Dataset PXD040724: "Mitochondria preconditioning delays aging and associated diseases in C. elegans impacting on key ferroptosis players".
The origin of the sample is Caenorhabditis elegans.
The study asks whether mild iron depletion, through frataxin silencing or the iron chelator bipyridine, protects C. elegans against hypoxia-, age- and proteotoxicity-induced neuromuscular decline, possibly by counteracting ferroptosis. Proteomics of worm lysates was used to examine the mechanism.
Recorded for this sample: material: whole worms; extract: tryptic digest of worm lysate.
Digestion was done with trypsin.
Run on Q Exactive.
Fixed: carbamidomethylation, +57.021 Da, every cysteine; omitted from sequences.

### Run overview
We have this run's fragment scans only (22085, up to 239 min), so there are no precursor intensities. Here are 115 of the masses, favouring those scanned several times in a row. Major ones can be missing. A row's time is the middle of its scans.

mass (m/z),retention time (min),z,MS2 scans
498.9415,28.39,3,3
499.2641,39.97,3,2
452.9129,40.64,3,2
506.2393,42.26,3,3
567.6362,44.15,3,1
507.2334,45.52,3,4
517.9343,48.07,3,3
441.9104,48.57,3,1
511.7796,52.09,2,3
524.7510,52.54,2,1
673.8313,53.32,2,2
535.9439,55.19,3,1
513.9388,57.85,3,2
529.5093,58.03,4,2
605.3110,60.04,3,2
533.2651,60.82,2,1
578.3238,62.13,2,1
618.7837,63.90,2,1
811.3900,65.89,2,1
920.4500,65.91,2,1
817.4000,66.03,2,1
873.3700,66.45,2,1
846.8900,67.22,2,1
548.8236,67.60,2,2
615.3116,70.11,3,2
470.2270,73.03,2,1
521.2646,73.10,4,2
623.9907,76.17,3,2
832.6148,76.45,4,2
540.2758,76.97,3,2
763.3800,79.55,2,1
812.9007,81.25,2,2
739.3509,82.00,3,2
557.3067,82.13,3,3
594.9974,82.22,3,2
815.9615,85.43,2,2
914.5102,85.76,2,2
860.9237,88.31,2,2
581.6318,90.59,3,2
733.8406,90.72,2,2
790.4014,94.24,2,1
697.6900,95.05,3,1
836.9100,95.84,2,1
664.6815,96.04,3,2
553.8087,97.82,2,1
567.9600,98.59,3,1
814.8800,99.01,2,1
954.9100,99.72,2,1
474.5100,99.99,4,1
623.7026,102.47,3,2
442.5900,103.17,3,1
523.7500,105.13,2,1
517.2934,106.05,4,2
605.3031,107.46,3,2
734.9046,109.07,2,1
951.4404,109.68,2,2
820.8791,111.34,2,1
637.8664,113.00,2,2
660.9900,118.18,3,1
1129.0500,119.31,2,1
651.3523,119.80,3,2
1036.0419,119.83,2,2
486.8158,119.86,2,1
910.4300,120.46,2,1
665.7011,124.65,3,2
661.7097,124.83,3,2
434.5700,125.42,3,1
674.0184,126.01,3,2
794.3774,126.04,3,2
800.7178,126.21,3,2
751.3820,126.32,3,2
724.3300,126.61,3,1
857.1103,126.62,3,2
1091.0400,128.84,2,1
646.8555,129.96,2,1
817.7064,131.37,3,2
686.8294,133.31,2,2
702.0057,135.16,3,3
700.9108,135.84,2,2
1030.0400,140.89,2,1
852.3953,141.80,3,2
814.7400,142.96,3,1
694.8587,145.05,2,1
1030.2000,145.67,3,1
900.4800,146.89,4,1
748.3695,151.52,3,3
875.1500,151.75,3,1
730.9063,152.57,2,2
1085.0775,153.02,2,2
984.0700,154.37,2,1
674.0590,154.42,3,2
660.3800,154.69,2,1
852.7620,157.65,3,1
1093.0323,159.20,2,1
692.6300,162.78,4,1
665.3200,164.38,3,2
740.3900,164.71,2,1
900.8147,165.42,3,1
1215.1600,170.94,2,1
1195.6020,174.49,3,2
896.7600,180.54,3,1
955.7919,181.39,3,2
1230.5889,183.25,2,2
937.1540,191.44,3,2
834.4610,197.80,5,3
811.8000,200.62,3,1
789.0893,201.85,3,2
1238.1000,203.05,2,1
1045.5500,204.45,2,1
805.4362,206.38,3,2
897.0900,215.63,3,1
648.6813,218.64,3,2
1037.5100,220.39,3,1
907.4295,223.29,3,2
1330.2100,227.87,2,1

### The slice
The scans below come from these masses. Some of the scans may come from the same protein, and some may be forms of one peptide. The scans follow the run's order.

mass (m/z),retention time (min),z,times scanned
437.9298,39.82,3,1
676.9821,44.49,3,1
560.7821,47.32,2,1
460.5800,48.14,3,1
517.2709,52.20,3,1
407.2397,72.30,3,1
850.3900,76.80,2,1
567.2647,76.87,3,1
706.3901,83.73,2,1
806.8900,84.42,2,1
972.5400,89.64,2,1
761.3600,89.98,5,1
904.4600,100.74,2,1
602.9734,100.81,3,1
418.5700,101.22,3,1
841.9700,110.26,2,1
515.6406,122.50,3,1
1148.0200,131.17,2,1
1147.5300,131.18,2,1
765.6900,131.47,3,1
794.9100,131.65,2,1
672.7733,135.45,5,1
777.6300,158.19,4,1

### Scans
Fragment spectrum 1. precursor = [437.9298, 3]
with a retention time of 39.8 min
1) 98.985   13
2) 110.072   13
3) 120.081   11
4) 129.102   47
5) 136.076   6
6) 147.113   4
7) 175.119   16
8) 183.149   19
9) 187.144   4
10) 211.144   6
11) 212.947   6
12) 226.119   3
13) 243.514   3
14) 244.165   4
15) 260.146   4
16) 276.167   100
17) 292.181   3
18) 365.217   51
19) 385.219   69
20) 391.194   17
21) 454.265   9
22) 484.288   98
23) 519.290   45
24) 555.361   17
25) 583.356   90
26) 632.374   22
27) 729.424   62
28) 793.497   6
Best hit: RIDVVPIKDTR 99%
Assigned peaks: 175.119: y1 | 276.167: y2 | 391.194: y3 | 519.290: y4 | 260.146: y4++ | 632.374: y5 | 729.424: y6 | 365.217: y6++ | 385.219: b3 | 484.288: b4 | 583.356: b5 | 292.181: b5++ | 793.497: b7 | 555.361: a5 | 183.149: int. PI-CO | 211.144: int. PI | 454.265: int. PIKD

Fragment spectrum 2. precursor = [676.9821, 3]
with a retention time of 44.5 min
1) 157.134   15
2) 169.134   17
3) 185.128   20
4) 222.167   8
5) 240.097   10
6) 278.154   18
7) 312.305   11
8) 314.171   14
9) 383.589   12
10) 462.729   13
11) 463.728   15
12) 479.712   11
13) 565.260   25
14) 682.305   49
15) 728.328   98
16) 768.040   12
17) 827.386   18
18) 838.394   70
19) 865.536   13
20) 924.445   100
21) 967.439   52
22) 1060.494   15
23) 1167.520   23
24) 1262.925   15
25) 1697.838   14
Best hit: FKGQEGNTNEPVYGTEMK 90%
Assigned peaks: 278.154: y2 | 565.260: y5 | 728.328: y6 | 827.386: y7 | 924.445: y8 | 462.729: y8++ | 1167.520: y10 | 479.712: b9-H2O++

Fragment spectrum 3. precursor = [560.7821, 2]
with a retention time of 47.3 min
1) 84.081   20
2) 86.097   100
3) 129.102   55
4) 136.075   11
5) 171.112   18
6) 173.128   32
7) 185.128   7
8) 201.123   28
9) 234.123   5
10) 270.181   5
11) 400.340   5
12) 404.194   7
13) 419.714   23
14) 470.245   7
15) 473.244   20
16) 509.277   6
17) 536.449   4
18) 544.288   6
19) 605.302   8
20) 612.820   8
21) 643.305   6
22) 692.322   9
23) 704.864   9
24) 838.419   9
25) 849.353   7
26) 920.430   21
Best hit: VTDISPETMK 90%
Assigned peaks: 605.302: y5 | 692.322: y6 | 920.430: y8 | 201.123: b2 | 129.102: y1-H2O | 173.128: a2 | 84.081: imm K-NH3 | 86.097: imm L/I

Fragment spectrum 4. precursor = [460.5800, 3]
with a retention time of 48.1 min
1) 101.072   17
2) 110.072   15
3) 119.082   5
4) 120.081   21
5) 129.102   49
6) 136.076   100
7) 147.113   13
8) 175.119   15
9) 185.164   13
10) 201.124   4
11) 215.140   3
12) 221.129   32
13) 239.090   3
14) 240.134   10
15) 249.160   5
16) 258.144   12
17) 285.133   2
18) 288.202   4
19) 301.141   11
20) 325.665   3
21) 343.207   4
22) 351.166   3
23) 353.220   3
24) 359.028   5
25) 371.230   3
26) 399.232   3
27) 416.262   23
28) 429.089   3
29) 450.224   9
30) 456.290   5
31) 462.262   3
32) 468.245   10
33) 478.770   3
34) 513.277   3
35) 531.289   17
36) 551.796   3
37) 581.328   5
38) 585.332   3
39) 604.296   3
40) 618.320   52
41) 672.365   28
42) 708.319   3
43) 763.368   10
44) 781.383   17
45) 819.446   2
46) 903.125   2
Best hit: EKEVLYSDQLR 99%
Assigned peaks: 175.119: y1 | 288.202: y2 | 416.262: y3 | 531.289: y4 | 618.320: y5 | 781.383: y6 | 258.144: b2 | 399.232: y3-NH3 | 513.277: y4-H2O | 763.368: y6-H2O | 240.134: b2-H2O | 468.245: b4-H2O | 581.328: b5-H2O | 101.072: imm Q | 136.076: imm Y

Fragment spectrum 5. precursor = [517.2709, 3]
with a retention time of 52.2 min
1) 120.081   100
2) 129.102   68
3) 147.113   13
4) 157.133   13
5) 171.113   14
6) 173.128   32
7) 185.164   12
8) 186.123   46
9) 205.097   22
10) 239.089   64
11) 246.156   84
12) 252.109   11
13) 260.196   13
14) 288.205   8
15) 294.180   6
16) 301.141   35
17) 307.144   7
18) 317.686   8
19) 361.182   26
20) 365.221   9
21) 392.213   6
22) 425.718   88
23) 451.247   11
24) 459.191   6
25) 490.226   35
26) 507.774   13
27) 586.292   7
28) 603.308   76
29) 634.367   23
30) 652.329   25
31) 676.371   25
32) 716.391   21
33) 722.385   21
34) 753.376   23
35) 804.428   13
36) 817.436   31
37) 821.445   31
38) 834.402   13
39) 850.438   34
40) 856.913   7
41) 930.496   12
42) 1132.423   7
Best hit: FGTGNKQTLLEDAR 99%
Assigned peaks: 246.156: y2 | 361.182: y3 | 490.226: y4 | 603.308: y5 | 716.391: y6 | 817.436: y7 | 205.097: b2 | 834.402: b8 | 459.191: b5-H2O | 120.081: imm F

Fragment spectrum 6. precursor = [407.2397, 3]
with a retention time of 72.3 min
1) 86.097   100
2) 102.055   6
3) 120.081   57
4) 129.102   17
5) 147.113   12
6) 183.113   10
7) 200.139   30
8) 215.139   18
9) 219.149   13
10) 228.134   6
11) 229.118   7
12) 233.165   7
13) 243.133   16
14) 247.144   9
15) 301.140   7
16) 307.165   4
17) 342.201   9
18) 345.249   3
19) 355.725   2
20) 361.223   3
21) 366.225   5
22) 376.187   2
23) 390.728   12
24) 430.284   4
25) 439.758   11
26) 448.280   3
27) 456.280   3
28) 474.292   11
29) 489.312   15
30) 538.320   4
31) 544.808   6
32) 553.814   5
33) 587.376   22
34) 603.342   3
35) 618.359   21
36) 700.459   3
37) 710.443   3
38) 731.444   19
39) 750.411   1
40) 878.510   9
Best hit: IEVFLESVRK 99%
Assigned peaks: 147.113: y1 | 489.312: y4 | 618.359: y5 | 731.444: y6 | 366.225: y6++ | 878.510: y7 | 439.758: y7++ | 553.814: y9++ | 243.133: b2 | 342.201: b3 | 129.102: y1-H2O | 544.808: y9-H2O++ | 215.139: a2 | 219.149: int. VF-CO | 229.118: int. EV | 247.144: int. VF | 376.187: int. EVF | 86.097: imm L/I | 102.055: imm E | 120.081: imm F

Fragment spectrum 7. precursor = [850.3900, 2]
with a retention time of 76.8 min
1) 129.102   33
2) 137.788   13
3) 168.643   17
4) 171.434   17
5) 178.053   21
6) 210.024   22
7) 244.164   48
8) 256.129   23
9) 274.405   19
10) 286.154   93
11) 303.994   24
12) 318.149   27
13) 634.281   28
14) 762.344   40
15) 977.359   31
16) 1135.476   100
Best hit: VWFKQDDEYNMPK 90%
Assigned peaks: 244.164: y2 | 634.281: y10++ | 286.154: b2 | 129.102: y1-H2O

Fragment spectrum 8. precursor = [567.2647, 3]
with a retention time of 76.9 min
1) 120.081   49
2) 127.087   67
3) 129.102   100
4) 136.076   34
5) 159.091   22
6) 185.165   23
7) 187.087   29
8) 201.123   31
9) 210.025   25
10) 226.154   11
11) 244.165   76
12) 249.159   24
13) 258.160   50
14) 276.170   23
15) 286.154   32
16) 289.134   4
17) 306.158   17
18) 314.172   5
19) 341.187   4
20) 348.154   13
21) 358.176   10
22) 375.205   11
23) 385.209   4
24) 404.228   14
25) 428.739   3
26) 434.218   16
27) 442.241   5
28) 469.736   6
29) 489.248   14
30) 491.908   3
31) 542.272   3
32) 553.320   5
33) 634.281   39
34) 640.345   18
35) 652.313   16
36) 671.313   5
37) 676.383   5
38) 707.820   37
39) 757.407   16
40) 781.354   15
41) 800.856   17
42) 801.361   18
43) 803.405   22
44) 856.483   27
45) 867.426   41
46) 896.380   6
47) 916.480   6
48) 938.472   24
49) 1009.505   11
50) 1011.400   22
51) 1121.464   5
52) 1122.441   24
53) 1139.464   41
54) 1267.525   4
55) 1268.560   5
The same neutral mass as scan 7, in a different charge state and at about the same time. Recurring here: that scan's b2, y2 and y10++.
Best hit: VWFKQDDEYNMPK 99%
Assigned peaks: 244.165: y2 | 375.205: y3 | 489.248: y4 | 652.313: y5 | 781.354: y6 | 896.380: y7 | 1011.400: y8 | 1139.464: y9 | 634.281: y10++ | 707.820: y11++ | 800.856: y12++ | 286.154: b2 | 129.102: y1-H2O | 226.154: y2-H2O | 358.176: y3-NH3 | 1121.464: y9-H2O | 1122.441: y9-NH3 | 258.160: a2 | 276.170: int. FK | 404.228: int. FKQ | 120.081: imm F | 136.076: imm Y | 159.091: imm W | 801.361: y12++ M+1
Further peaks fit a co-eluting peptide: EVFAEIAAPVENSHGK, 3+, precursor 566.62. Ions: 671.313: y6 | 867.426: y8 | 938.472: y9 | 1009.505: y10

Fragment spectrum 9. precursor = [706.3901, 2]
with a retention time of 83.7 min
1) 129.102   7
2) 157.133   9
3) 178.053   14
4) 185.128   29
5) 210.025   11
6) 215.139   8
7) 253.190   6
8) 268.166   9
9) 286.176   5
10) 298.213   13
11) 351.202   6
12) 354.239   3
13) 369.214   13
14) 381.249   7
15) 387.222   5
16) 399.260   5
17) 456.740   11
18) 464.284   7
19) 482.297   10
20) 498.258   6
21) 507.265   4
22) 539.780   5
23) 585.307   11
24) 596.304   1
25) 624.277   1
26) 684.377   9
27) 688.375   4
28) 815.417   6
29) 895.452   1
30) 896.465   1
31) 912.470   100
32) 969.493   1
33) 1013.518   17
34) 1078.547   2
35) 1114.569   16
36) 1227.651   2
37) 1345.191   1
Best hit: LALTTPMVAQNPR 99%
Assigned peaks: 585.307: y5 | 684.377: y6 | 815.417: y7 | 912.470: y8 | 456.740: y8++ | 1013.518: y9 | 507.265: y9++ | 1114.569: y10 | 1227.651: y11 | 185.128: b2 | 298.213: b3 | 399.260: b4 | 895.452: y8-NH3 | 498.258: y9-H2O++ | 381.249: b4-H2O | 482.297: b5-H2O | 157.133: a2 | 215.139: int. LT | 268.166: int. ALT-H2O | 286.176: int. ALT | 387.222: int. ALTT

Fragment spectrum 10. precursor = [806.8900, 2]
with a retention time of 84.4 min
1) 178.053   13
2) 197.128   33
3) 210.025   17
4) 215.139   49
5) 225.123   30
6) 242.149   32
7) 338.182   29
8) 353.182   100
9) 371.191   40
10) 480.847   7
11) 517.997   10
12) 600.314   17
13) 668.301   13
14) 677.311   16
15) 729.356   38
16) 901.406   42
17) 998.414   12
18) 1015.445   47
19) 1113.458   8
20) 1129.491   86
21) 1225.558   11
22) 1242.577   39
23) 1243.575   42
Best hit: ELQLNNGDEYVYR 90%
Assigned peaks: 338.182: y2 | 600.314: y4 | 729.356: y5 | 901.406: y7 | 1015.445: y8 | 1129.491: y9 | 1242.577: y10 | 371.191: b3 | 998.414: y8-NH3 | 1225.558: y10-NH3 | 677.311: y11-NH3++ | 225.123: b2-H2O | 353.182: b3-H2O | 215.139: a2 | 242.149: int. LQ | 1243.575: y10 M+1

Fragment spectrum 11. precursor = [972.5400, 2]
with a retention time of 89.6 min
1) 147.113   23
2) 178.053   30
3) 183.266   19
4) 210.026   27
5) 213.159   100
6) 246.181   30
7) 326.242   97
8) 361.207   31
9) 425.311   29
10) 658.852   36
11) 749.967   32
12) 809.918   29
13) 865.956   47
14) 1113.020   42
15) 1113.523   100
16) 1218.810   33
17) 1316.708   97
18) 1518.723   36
Best hit: VLLVSDPTTDKSAAALDVK with an M+1 precursor 90%
Assigned peaks: 147.113: y1 | 246.181: y2 | 361.207: y3 | 1316.708: y13 | 658.852: y13++ | 865.956: y17++ | 213.159: b2 | 326.242: b3 | 425.311: b4

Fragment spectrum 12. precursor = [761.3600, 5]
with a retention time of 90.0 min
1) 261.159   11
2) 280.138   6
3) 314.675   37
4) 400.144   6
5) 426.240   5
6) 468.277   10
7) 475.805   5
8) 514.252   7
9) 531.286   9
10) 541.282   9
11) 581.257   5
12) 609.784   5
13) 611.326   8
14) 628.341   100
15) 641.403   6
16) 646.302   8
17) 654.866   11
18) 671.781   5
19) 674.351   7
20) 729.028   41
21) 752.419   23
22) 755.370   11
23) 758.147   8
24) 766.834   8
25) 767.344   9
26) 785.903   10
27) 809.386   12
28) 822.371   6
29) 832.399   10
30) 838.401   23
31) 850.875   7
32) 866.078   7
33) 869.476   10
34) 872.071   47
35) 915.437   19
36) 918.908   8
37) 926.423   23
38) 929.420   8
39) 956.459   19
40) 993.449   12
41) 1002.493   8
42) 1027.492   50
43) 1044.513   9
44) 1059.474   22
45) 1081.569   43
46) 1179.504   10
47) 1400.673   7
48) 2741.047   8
Best hit: FLAAHAGSSNAYTSSDHTNYHFDVKPDQLPGALDR 90%
Assigned peaks: 531.286: y5 | 628.341: y6 | 314.675: y6++ | 869.476: y8 | 1081.569: y10 | 541.282: y10++ | 654.866: y12++ | 785.903: y14++ | 261.159: b2 | 611.326: b6 | 755.370: b8 | 956.459: b10 | 1027.492: b11 | 514.252: b11++ | 646.302: b13++ | 426.240: y8-H2O++ | 850.875: b17-NH3++ | 280.138: int. AAH

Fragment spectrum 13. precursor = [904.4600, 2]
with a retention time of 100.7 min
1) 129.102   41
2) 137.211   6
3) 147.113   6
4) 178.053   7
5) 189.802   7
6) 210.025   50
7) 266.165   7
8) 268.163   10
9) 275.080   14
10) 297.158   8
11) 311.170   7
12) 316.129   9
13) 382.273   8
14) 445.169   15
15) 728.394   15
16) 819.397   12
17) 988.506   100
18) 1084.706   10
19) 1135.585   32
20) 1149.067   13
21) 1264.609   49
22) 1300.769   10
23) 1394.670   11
Best hit: KVWEEFPYGPDQLAK with an M+1 precursor 90%
Assigned peaks: 147.113: y1 | 728.394: y7 | 988.506: y9 | 1135.585: y10 | 1264.609: y11 | 819.397: b6 | 129.102: y1-H2O | 316.129: int. WE | 445.169: int. WEE

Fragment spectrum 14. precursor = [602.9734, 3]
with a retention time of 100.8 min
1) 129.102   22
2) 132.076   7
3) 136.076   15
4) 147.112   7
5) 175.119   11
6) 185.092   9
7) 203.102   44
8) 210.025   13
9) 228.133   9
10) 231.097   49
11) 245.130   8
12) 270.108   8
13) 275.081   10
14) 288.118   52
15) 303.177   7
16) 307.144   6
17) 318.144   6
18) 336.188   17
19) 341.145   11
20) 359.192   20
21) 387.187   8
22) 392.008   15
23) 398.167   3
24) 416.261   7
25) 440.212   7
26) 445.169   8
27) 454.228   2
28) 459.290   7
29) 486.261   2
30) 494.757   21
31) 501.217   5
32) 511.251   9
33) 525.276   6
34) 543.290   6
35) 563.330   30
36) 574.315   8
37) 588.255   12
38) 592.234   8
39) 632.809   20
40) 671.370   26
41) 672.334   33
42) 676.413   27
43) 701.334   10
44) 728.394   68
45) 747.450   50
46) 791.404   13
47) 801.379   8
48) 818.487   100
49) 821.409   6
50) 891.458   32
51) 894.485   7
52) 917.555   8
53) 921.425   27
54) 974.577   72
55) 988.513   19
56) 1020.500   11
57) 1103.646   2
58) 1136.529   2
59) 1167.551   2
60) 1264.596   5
Best hit: KVWEEFPYGPDQLAK 99%
Assigned peaks: 147.112: y1 | 459.290: y4 | 574.315: y5 | 671.370: y6 | 336.188: y6++ | 728.394: y7 | 891.458: y8 | 988.513: y9 | 494.757: y9++ | 1264.596: y11 | 632.809: y11++ | 543.290: b4 | 672.334: b5 | 1136.529: b9 | 129.102: y1-H2O | 525.276: b4-H2O | 801.379: b6-H2O | 270.108: int. GPD | 318.144: int. PYG | 341.145: int. PDQ | 398.167: int. GPDQ | 445.169: int. WEE | 454.228: int. PDQL | 592.234: int. WEEF | 136.076: imm Y
Further peaks fit a co-eluting peptide: NCLASPFVGYLSGHCK, 3+, precursor 603.95. Ions: 275.081: b2 | 307.144: y2 | 588.255: y5 | 701.334: y6 | 921.425: y8 | 1167.551: y10

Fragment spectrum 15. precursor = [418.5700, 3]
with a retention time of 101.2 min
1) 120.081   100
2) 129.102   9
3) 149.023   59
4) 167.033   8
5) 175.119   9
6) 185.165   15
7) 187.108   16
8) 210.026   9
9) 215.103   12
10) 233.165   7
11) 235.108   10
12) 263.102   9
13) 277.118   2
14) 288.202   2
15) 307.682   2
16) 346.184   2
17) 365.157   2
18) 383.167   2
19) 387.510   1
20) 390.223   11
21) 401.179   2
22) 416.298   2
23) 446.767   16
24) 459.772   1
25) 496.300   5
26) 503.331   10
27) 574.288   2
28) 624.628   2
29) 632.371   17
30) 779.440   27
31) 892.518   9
Best hit: FDVLFESLKR 99%
Assigned peaks: 175.119: y1 | 416.298: y3 | 503.331: y4 | 632.371: y5 | 779.440: y6 | 390.223: y6++ | 892.518: y7 | 446.767: y7++ | 496.300: y8++ | 263.102: b2 | 307.682: y5-H2O++ | 235.108: a2 | 187.108: int. DV-CO | 215.103: int. DV | 277.118: int. FE | 120.081: imm F

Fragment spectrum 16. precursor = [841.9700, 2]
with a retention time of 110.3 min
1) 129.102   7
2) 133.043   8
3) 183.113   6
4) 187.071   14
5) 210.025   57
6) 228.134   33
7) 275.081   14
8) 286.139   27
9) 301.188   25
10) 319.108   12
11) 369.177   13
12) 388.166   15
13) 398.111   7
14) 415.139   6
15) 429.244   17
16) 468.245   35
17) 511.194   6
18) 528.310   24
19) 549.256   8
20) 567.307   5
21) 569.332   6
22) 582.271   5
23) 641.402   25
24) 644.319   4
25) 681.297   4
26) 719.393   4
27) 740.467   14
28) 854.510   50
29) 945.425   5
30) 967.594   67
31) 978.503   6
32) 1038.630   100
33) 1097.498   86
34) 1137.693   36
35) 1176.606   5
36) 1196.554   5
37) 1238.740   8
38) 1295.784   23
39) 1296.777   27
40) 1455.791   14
Best hit: LNCGTVALNVIVQGPK 99%
Assigned peaks: 301.188: y3 | 429.244: y4 | 528.310: y5 | 641.402: y6 | 740.467: y7 | 854.510: y8 | 967.594: y9 | 1038.630: y10 | 1137.693: y11 | 1238.740: y12 | 1295.784: y13 | 1455.791: y14 | 228.134: b2 | 388.166: b3 | 129.102: y1-H2O | 719.393: y14-H2O++ | 275.081: int. NC | 319.108: int. CGT | 133.043: imm C(cam) | 1296.777: y13 M+1

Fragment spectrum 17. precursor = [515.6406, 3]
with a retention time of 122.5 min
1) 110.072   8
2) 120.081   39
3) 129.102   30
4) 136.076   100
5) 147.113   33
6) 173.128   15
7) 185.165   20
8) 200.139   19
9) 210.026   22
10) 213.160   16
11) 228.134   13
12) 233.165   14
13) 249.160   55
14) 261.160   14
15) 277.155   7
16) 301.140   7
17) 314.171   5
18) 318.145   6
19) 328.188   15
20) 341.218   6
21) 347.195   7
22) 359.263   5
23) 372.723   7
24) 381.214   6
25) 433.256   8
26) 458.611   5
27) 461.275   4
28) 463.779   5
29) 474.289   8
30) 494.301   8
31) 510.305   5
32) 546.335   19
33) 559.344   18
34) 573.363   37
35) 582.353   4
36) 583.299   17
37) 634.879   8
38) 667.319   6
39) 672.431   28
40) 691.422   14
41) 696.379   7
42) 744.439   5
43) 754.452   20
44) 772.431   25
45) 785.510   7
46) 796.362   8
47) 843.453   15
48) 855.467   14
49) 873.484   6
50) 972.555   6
Best hit: YLRIPETVVDLVK 99%
Assigned peaks: 147.113: y1 | 359.263: y3 | 474.289: y4 | 573.363: y5 | 672.431: y6 | 634.879: y11++ | 691.422: y12++ | 277.155: b2 | 433.256: b3 | 546.335: b4 | 772.431: b6 | 873.484: b7 | 972.555: b8 | 129.102: y1-H2O | 855.467: b7-H2O | 249.160: a2 | 744.439: a6 | 185.165: int. LV-CO | 213.160: int. LV | 314.171: int. VVD | 328.188: int. VDL | 136.076: imm Y

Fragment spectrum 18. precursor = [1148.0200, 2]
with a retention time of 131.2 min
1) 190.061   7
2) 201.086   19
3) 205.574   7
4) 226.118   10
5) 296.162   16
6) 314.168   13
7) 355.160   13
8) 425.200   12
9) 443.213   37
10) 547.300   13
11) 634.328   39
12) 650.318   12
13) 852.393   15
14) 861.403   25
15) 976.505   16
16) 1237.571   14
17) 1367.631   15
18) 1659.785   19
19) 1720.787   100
Best hit: EIAEMPQEEFDN(deam)QVSGMIAR 45%; else EIAEMPQEEFDNQVSGMIAR with an M+1 precursor 20%; else EIAEMPQEEFDNQ(deam)VSGMIAR 15%
Assigned peaks (first sequence): 547.300: y5 | 634.328: y6 | 976.505: y9 | 1367.631: y12 | 861.403: y15++ | 314.168: b3 | 443.213: b4 | 852.393: y15-H2O++ | 296.162: b3-H2O | 425.200: b4-H2O | 201.086: int. AE | 226.118: int. PQ | 355.160: int. PQE

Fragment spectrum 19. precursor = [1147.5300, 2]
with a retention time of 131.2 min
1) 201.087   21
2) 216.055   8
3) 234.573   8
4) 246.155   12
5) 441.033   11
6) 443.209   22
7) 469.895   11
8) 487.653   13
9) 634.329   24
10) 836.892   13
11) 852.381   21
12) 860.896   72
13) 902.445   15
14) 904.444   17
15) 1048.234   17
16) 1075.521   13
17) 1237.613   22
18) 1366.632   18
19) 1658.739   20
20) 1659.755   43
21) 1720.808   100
Best hit: EIAEMPQEEFDNQVSGMIAR 90%
Assigned peaks: 246.155: y2 | 634.329: y6 | 1237.613: y11 | 1366.632: y12 | 1720.808: y15 | 860.896: y15++ | 443.209: b4 | 852.381: y15-NH3++ | 201.087: int. AE

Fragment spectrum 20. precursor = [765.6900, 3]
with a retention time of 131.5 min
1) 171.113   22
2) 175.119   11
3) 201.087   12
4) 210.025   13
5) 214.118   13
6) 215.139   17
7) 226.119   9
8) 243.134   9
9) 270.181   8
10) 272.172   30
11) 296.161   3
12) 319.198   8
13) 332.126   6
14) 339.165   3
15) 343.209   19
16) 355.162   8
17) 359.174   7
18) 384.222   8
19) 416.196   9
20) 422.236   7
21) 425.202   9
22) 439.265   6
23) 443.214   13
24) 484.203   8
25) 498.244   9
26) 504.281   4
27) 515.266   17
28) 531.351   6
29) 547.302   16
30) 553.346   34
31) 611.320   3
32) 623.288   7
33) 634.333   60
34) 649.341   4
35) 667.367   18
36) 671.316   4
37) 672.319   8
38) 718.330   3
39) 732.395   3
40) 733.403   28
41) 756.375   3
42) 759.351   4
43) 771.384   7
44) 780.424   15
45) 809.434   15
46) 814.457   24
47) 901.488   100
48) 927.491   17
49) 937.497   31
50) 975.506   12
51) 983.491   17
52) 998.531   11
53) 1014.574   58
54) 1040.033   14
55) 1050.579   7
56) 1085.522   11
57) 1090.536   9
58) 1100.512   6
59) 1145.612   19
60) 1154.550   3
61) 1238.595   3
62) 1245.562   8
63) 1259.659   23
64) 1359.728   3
Best hit: EIAEMPQEEFDNQVSGMIAR with an M+1 precursor 90%
Assigned peaks: 175.119: y1 | 547.302: y5 | 634.333: y6 | 733.403: y7 | 975.506: y9 | 1090.536: y10 | 243.134: b2 | 443.214: b4 | 671.316: b6 | 296.161: b3-H2O | 425.202: b4-H2O | 215.139: a2 | 759.351: precursor-H2O+++ | 332.126: int. AEM | 355.162: int. PQE | 484.203: int. PQEE | 672.319: b6 M+1

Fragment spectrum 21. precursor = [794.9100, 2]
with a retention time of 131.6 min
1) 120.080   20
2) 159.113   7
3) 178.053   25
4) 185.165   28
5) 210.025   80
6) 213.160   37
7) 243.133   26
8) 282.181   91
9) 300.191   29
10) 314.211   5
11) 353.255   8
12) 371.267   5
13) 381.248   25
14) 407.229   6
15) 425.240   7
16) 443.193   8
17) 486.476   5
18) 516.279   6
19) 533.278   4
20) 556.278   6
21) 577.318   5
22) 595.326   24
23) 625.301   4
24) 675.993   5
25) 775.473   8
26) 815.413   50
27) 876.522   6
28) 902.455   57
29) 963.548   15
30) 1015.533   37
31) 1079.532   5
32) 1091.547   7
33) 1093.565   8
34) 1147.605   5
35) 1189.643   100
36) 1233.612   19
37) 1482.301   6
Best hit: ELLSMLSPANMQVR 90%
Assigned peaks: 533.278: y4 | 815.413: y7 | 902.455: y8 | 1015.533: y9 | 1233.612: y11 | 243.133: b2 | 425.240: b4-H2O | 556.278: b5-H2O

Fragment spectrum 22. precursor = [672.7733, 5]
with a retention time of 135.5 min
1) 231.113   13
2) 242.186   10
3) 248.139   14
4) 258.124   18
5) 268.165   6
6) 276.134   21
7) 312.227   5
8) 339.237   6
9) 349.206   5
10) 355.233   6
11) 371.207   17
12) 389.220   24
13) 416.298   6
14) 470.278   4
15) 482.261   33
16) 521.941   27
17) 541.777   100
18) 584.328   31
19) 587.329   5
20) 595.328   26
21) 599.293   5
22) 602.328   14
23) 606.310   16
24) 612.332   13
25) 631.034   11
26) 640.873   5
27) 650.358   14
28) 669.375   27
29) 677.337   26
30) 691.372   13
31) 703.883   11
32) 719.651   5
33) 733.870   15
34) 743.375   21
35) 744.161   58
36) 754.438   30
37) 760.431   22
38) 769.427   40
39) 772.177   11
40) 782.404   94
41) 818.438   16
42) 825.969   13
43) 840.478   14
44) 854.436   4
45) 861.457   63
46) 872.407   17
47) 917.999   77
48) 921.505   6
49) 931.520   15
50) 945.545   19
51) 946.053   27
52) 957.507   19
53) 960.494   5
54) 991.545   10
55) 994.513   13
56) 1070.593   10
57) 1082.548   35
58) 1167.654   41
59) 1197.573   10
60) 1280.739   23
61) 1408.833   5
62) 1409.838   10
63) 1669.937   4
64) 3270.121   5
Best hit: QFLPLYGRPIAAIDLKPIGVDPLEHQETTK 90%
Assigned peaks: 349.206: y3 | 606.310: y5 | 743.375: y6 | 872.407: y7 | 1082.548: y9 | 541.777: y9++ | 1197.573: y10 | 599.293: y10++ | 677.337: y12++ | 733.870: y13++ | 782.404: y14++ | 521.941: y14+++ | 602.328: y16+++ | 960.494: y17++ | 276.134: b2 | 389.220: b3 | 231.113: y4-NH3++ | 258.124: b2-H2O | 371.207: b3-H2O | 1167.654: b10-H2O | 584.328: b10-H2O++ | 769.427: b14-H2O++ | 825.969: b15-H2O++ | 248.139: a2 | 669.375: precursor-NH3^5 | 242.186: int. LK | 268.165: int. PIG | 339.237: int. LKP | 482.261: int. PIGVD | 587.329: int. PLYGR

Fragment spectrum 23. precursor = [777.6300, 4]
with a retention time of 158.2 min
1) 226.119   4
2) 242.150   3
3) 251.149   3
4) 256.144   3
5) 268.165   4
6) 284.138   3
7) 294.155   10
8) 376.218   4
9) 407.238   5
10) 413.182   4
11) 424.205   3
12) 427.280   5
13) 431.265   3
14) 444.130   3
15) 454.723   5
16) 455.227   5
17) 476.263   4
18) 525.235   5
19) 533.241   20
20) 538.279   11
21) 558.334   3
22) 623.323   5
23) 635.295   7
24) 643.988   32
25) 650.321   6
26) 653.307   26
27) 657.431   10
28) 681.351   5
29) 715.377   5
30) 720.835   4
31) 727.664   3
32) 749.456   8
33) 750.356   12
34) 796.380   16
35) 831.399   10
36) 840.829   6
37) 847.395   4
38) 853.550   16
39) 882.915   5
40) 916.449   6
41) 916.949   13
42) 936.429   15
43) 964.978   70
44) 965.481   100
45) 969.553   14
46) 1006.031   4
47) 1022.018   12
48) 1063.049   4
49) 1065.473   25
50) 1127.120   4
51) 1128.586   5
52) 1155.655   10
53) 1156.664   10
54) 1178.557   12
Best hit: VGHLMDPWELPGLAHFCEHMLFLGTAK with an M+1 precursor 90%
Assigned peaks: 376.218: y4 | 749.456: y7 | 831.399: y14++ | 916.449: y16++ | 964.978: y17++ | 681.351: y18+++ | 294.155: b3 | 407.238: b4 | 538.279: b5 | 653.307: b6 | 750.356: b7 | 936.429: b8 | 1065.473: b9 | 533.241: b9++ | 1178.557: b10 | 1128.586: y10-H2O | 635.295: b6-H2O | 242.150: int. GLA | 251.149: int. HL | 256.144: int. PW-CO | 268.165: int. LPG | 284.138: int. PW | 413.182: int. PWE | 431.265: int. LFLG | 476.263: int. PGLAH | 916.949: y16++ M+1 | 965.481: y17++ M+1

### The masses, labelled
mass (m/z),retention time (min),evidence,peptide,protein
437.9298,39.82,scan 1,RIDVVPIKDTR,Insulin-degrading enzyme (O16249)
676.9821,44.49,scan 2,FKGQEGNTNEPVYGTEMK,Insulin-degrading enzyme (O16249)
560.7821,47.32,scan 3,VTDISPETMK,Insulin-degrading enzyme (O16249)
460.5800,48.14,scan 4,EKEVLYSDQLR,Insulin-degrading enzyme (O16249)
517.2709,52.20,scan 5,FGTGNKQTLLEDAR,Insulin-degrading enzyme (O16249)
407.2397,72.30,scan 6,IEVFLESVRK,Insulin-degrading enzyme (O16249)
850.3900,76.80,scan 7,VWFKQDDEYNMPK,Insulin-degrading enzyme (O16249)
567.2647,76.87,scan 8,VWFKQDDEYNMPK,Insulin-degrading enzyme (O16249)
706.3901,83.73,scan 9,LALTTPMVAQNPR,Insulin-degrading enzyme (O16249)
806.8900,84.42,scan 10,ELQLNNGDEYVYR,Insulin-degrading enzyme (O16249)
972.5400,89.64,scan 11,VLLVSDPTTDKSAAALDVK with an M+1 precursor,Insulin-degrading enzyme (O16249)
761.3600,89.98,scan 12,FLAAHAGSSNAYTSSDHTNYHFDVKPDQLPGALDR,Insulin-degrading enzyme (O16249)
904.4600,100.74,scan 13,KVWEEFPYGPDQLAK with an M+1 precursor,Insulin-degrading enzyme (O16249)
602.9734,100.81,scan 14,KVWEEFPYGPDQLAK,Insulin-degrading enzyme (O16249)
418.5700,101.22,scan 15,FDVLFESLKR,Insulin-degrading enzyme (O16249)
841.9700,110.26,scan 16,LNCGTVALNVIVQGPK,Insulin-degrading enzyme (O16249)
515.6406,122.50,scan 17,YLRIPETVVDLVK,lsm-4
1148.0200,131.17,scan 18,EIAEMPQEEFDN(deam)QVSGMIAR (modification uncertain),Insulin-degrading enzyme (O16249)
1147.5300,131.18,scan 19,EIAEMPQEEFDNQVSGMIAR,Insulin-degrading enzyme (O16249)
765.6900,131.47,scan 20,EIAEMPQEEFDNQVSGMIAR with an M+1 precursor,Insulin-degrading enzyme (O16249)
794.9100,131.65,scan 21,ELLSMLSPANMQVR,Insulin-degrading enzyme (O16249)
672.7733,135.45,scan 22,QFLPLYGRPIAAIDLKPIGVDPLEHQETTK,Insulin-degrading enzyme (O16249)
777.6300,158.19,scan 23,VGHLMDPWELPGLAHFCEHMLFLGTAK with an M+1 precursor,Insulin-degrading enzyme (O16249)

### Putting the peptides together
- Scans 1, 2, 3, 4, 5, 6, 7, 8, 9, 10, 11, 12, 13, 14, 15, 16, 18, 19, 20, 21, 22 and 23: 18 peptides of Insulin-degrading enzyme (CELE_F44E7.4, O16249). These scans cover residues 96-141, 151-185, 239-252, 308-333, 488-501, 507-534, 584-596, 601-613, 700-709, 810-822, 881-896, 905-934 and 1024-1064 of its 1067 residues.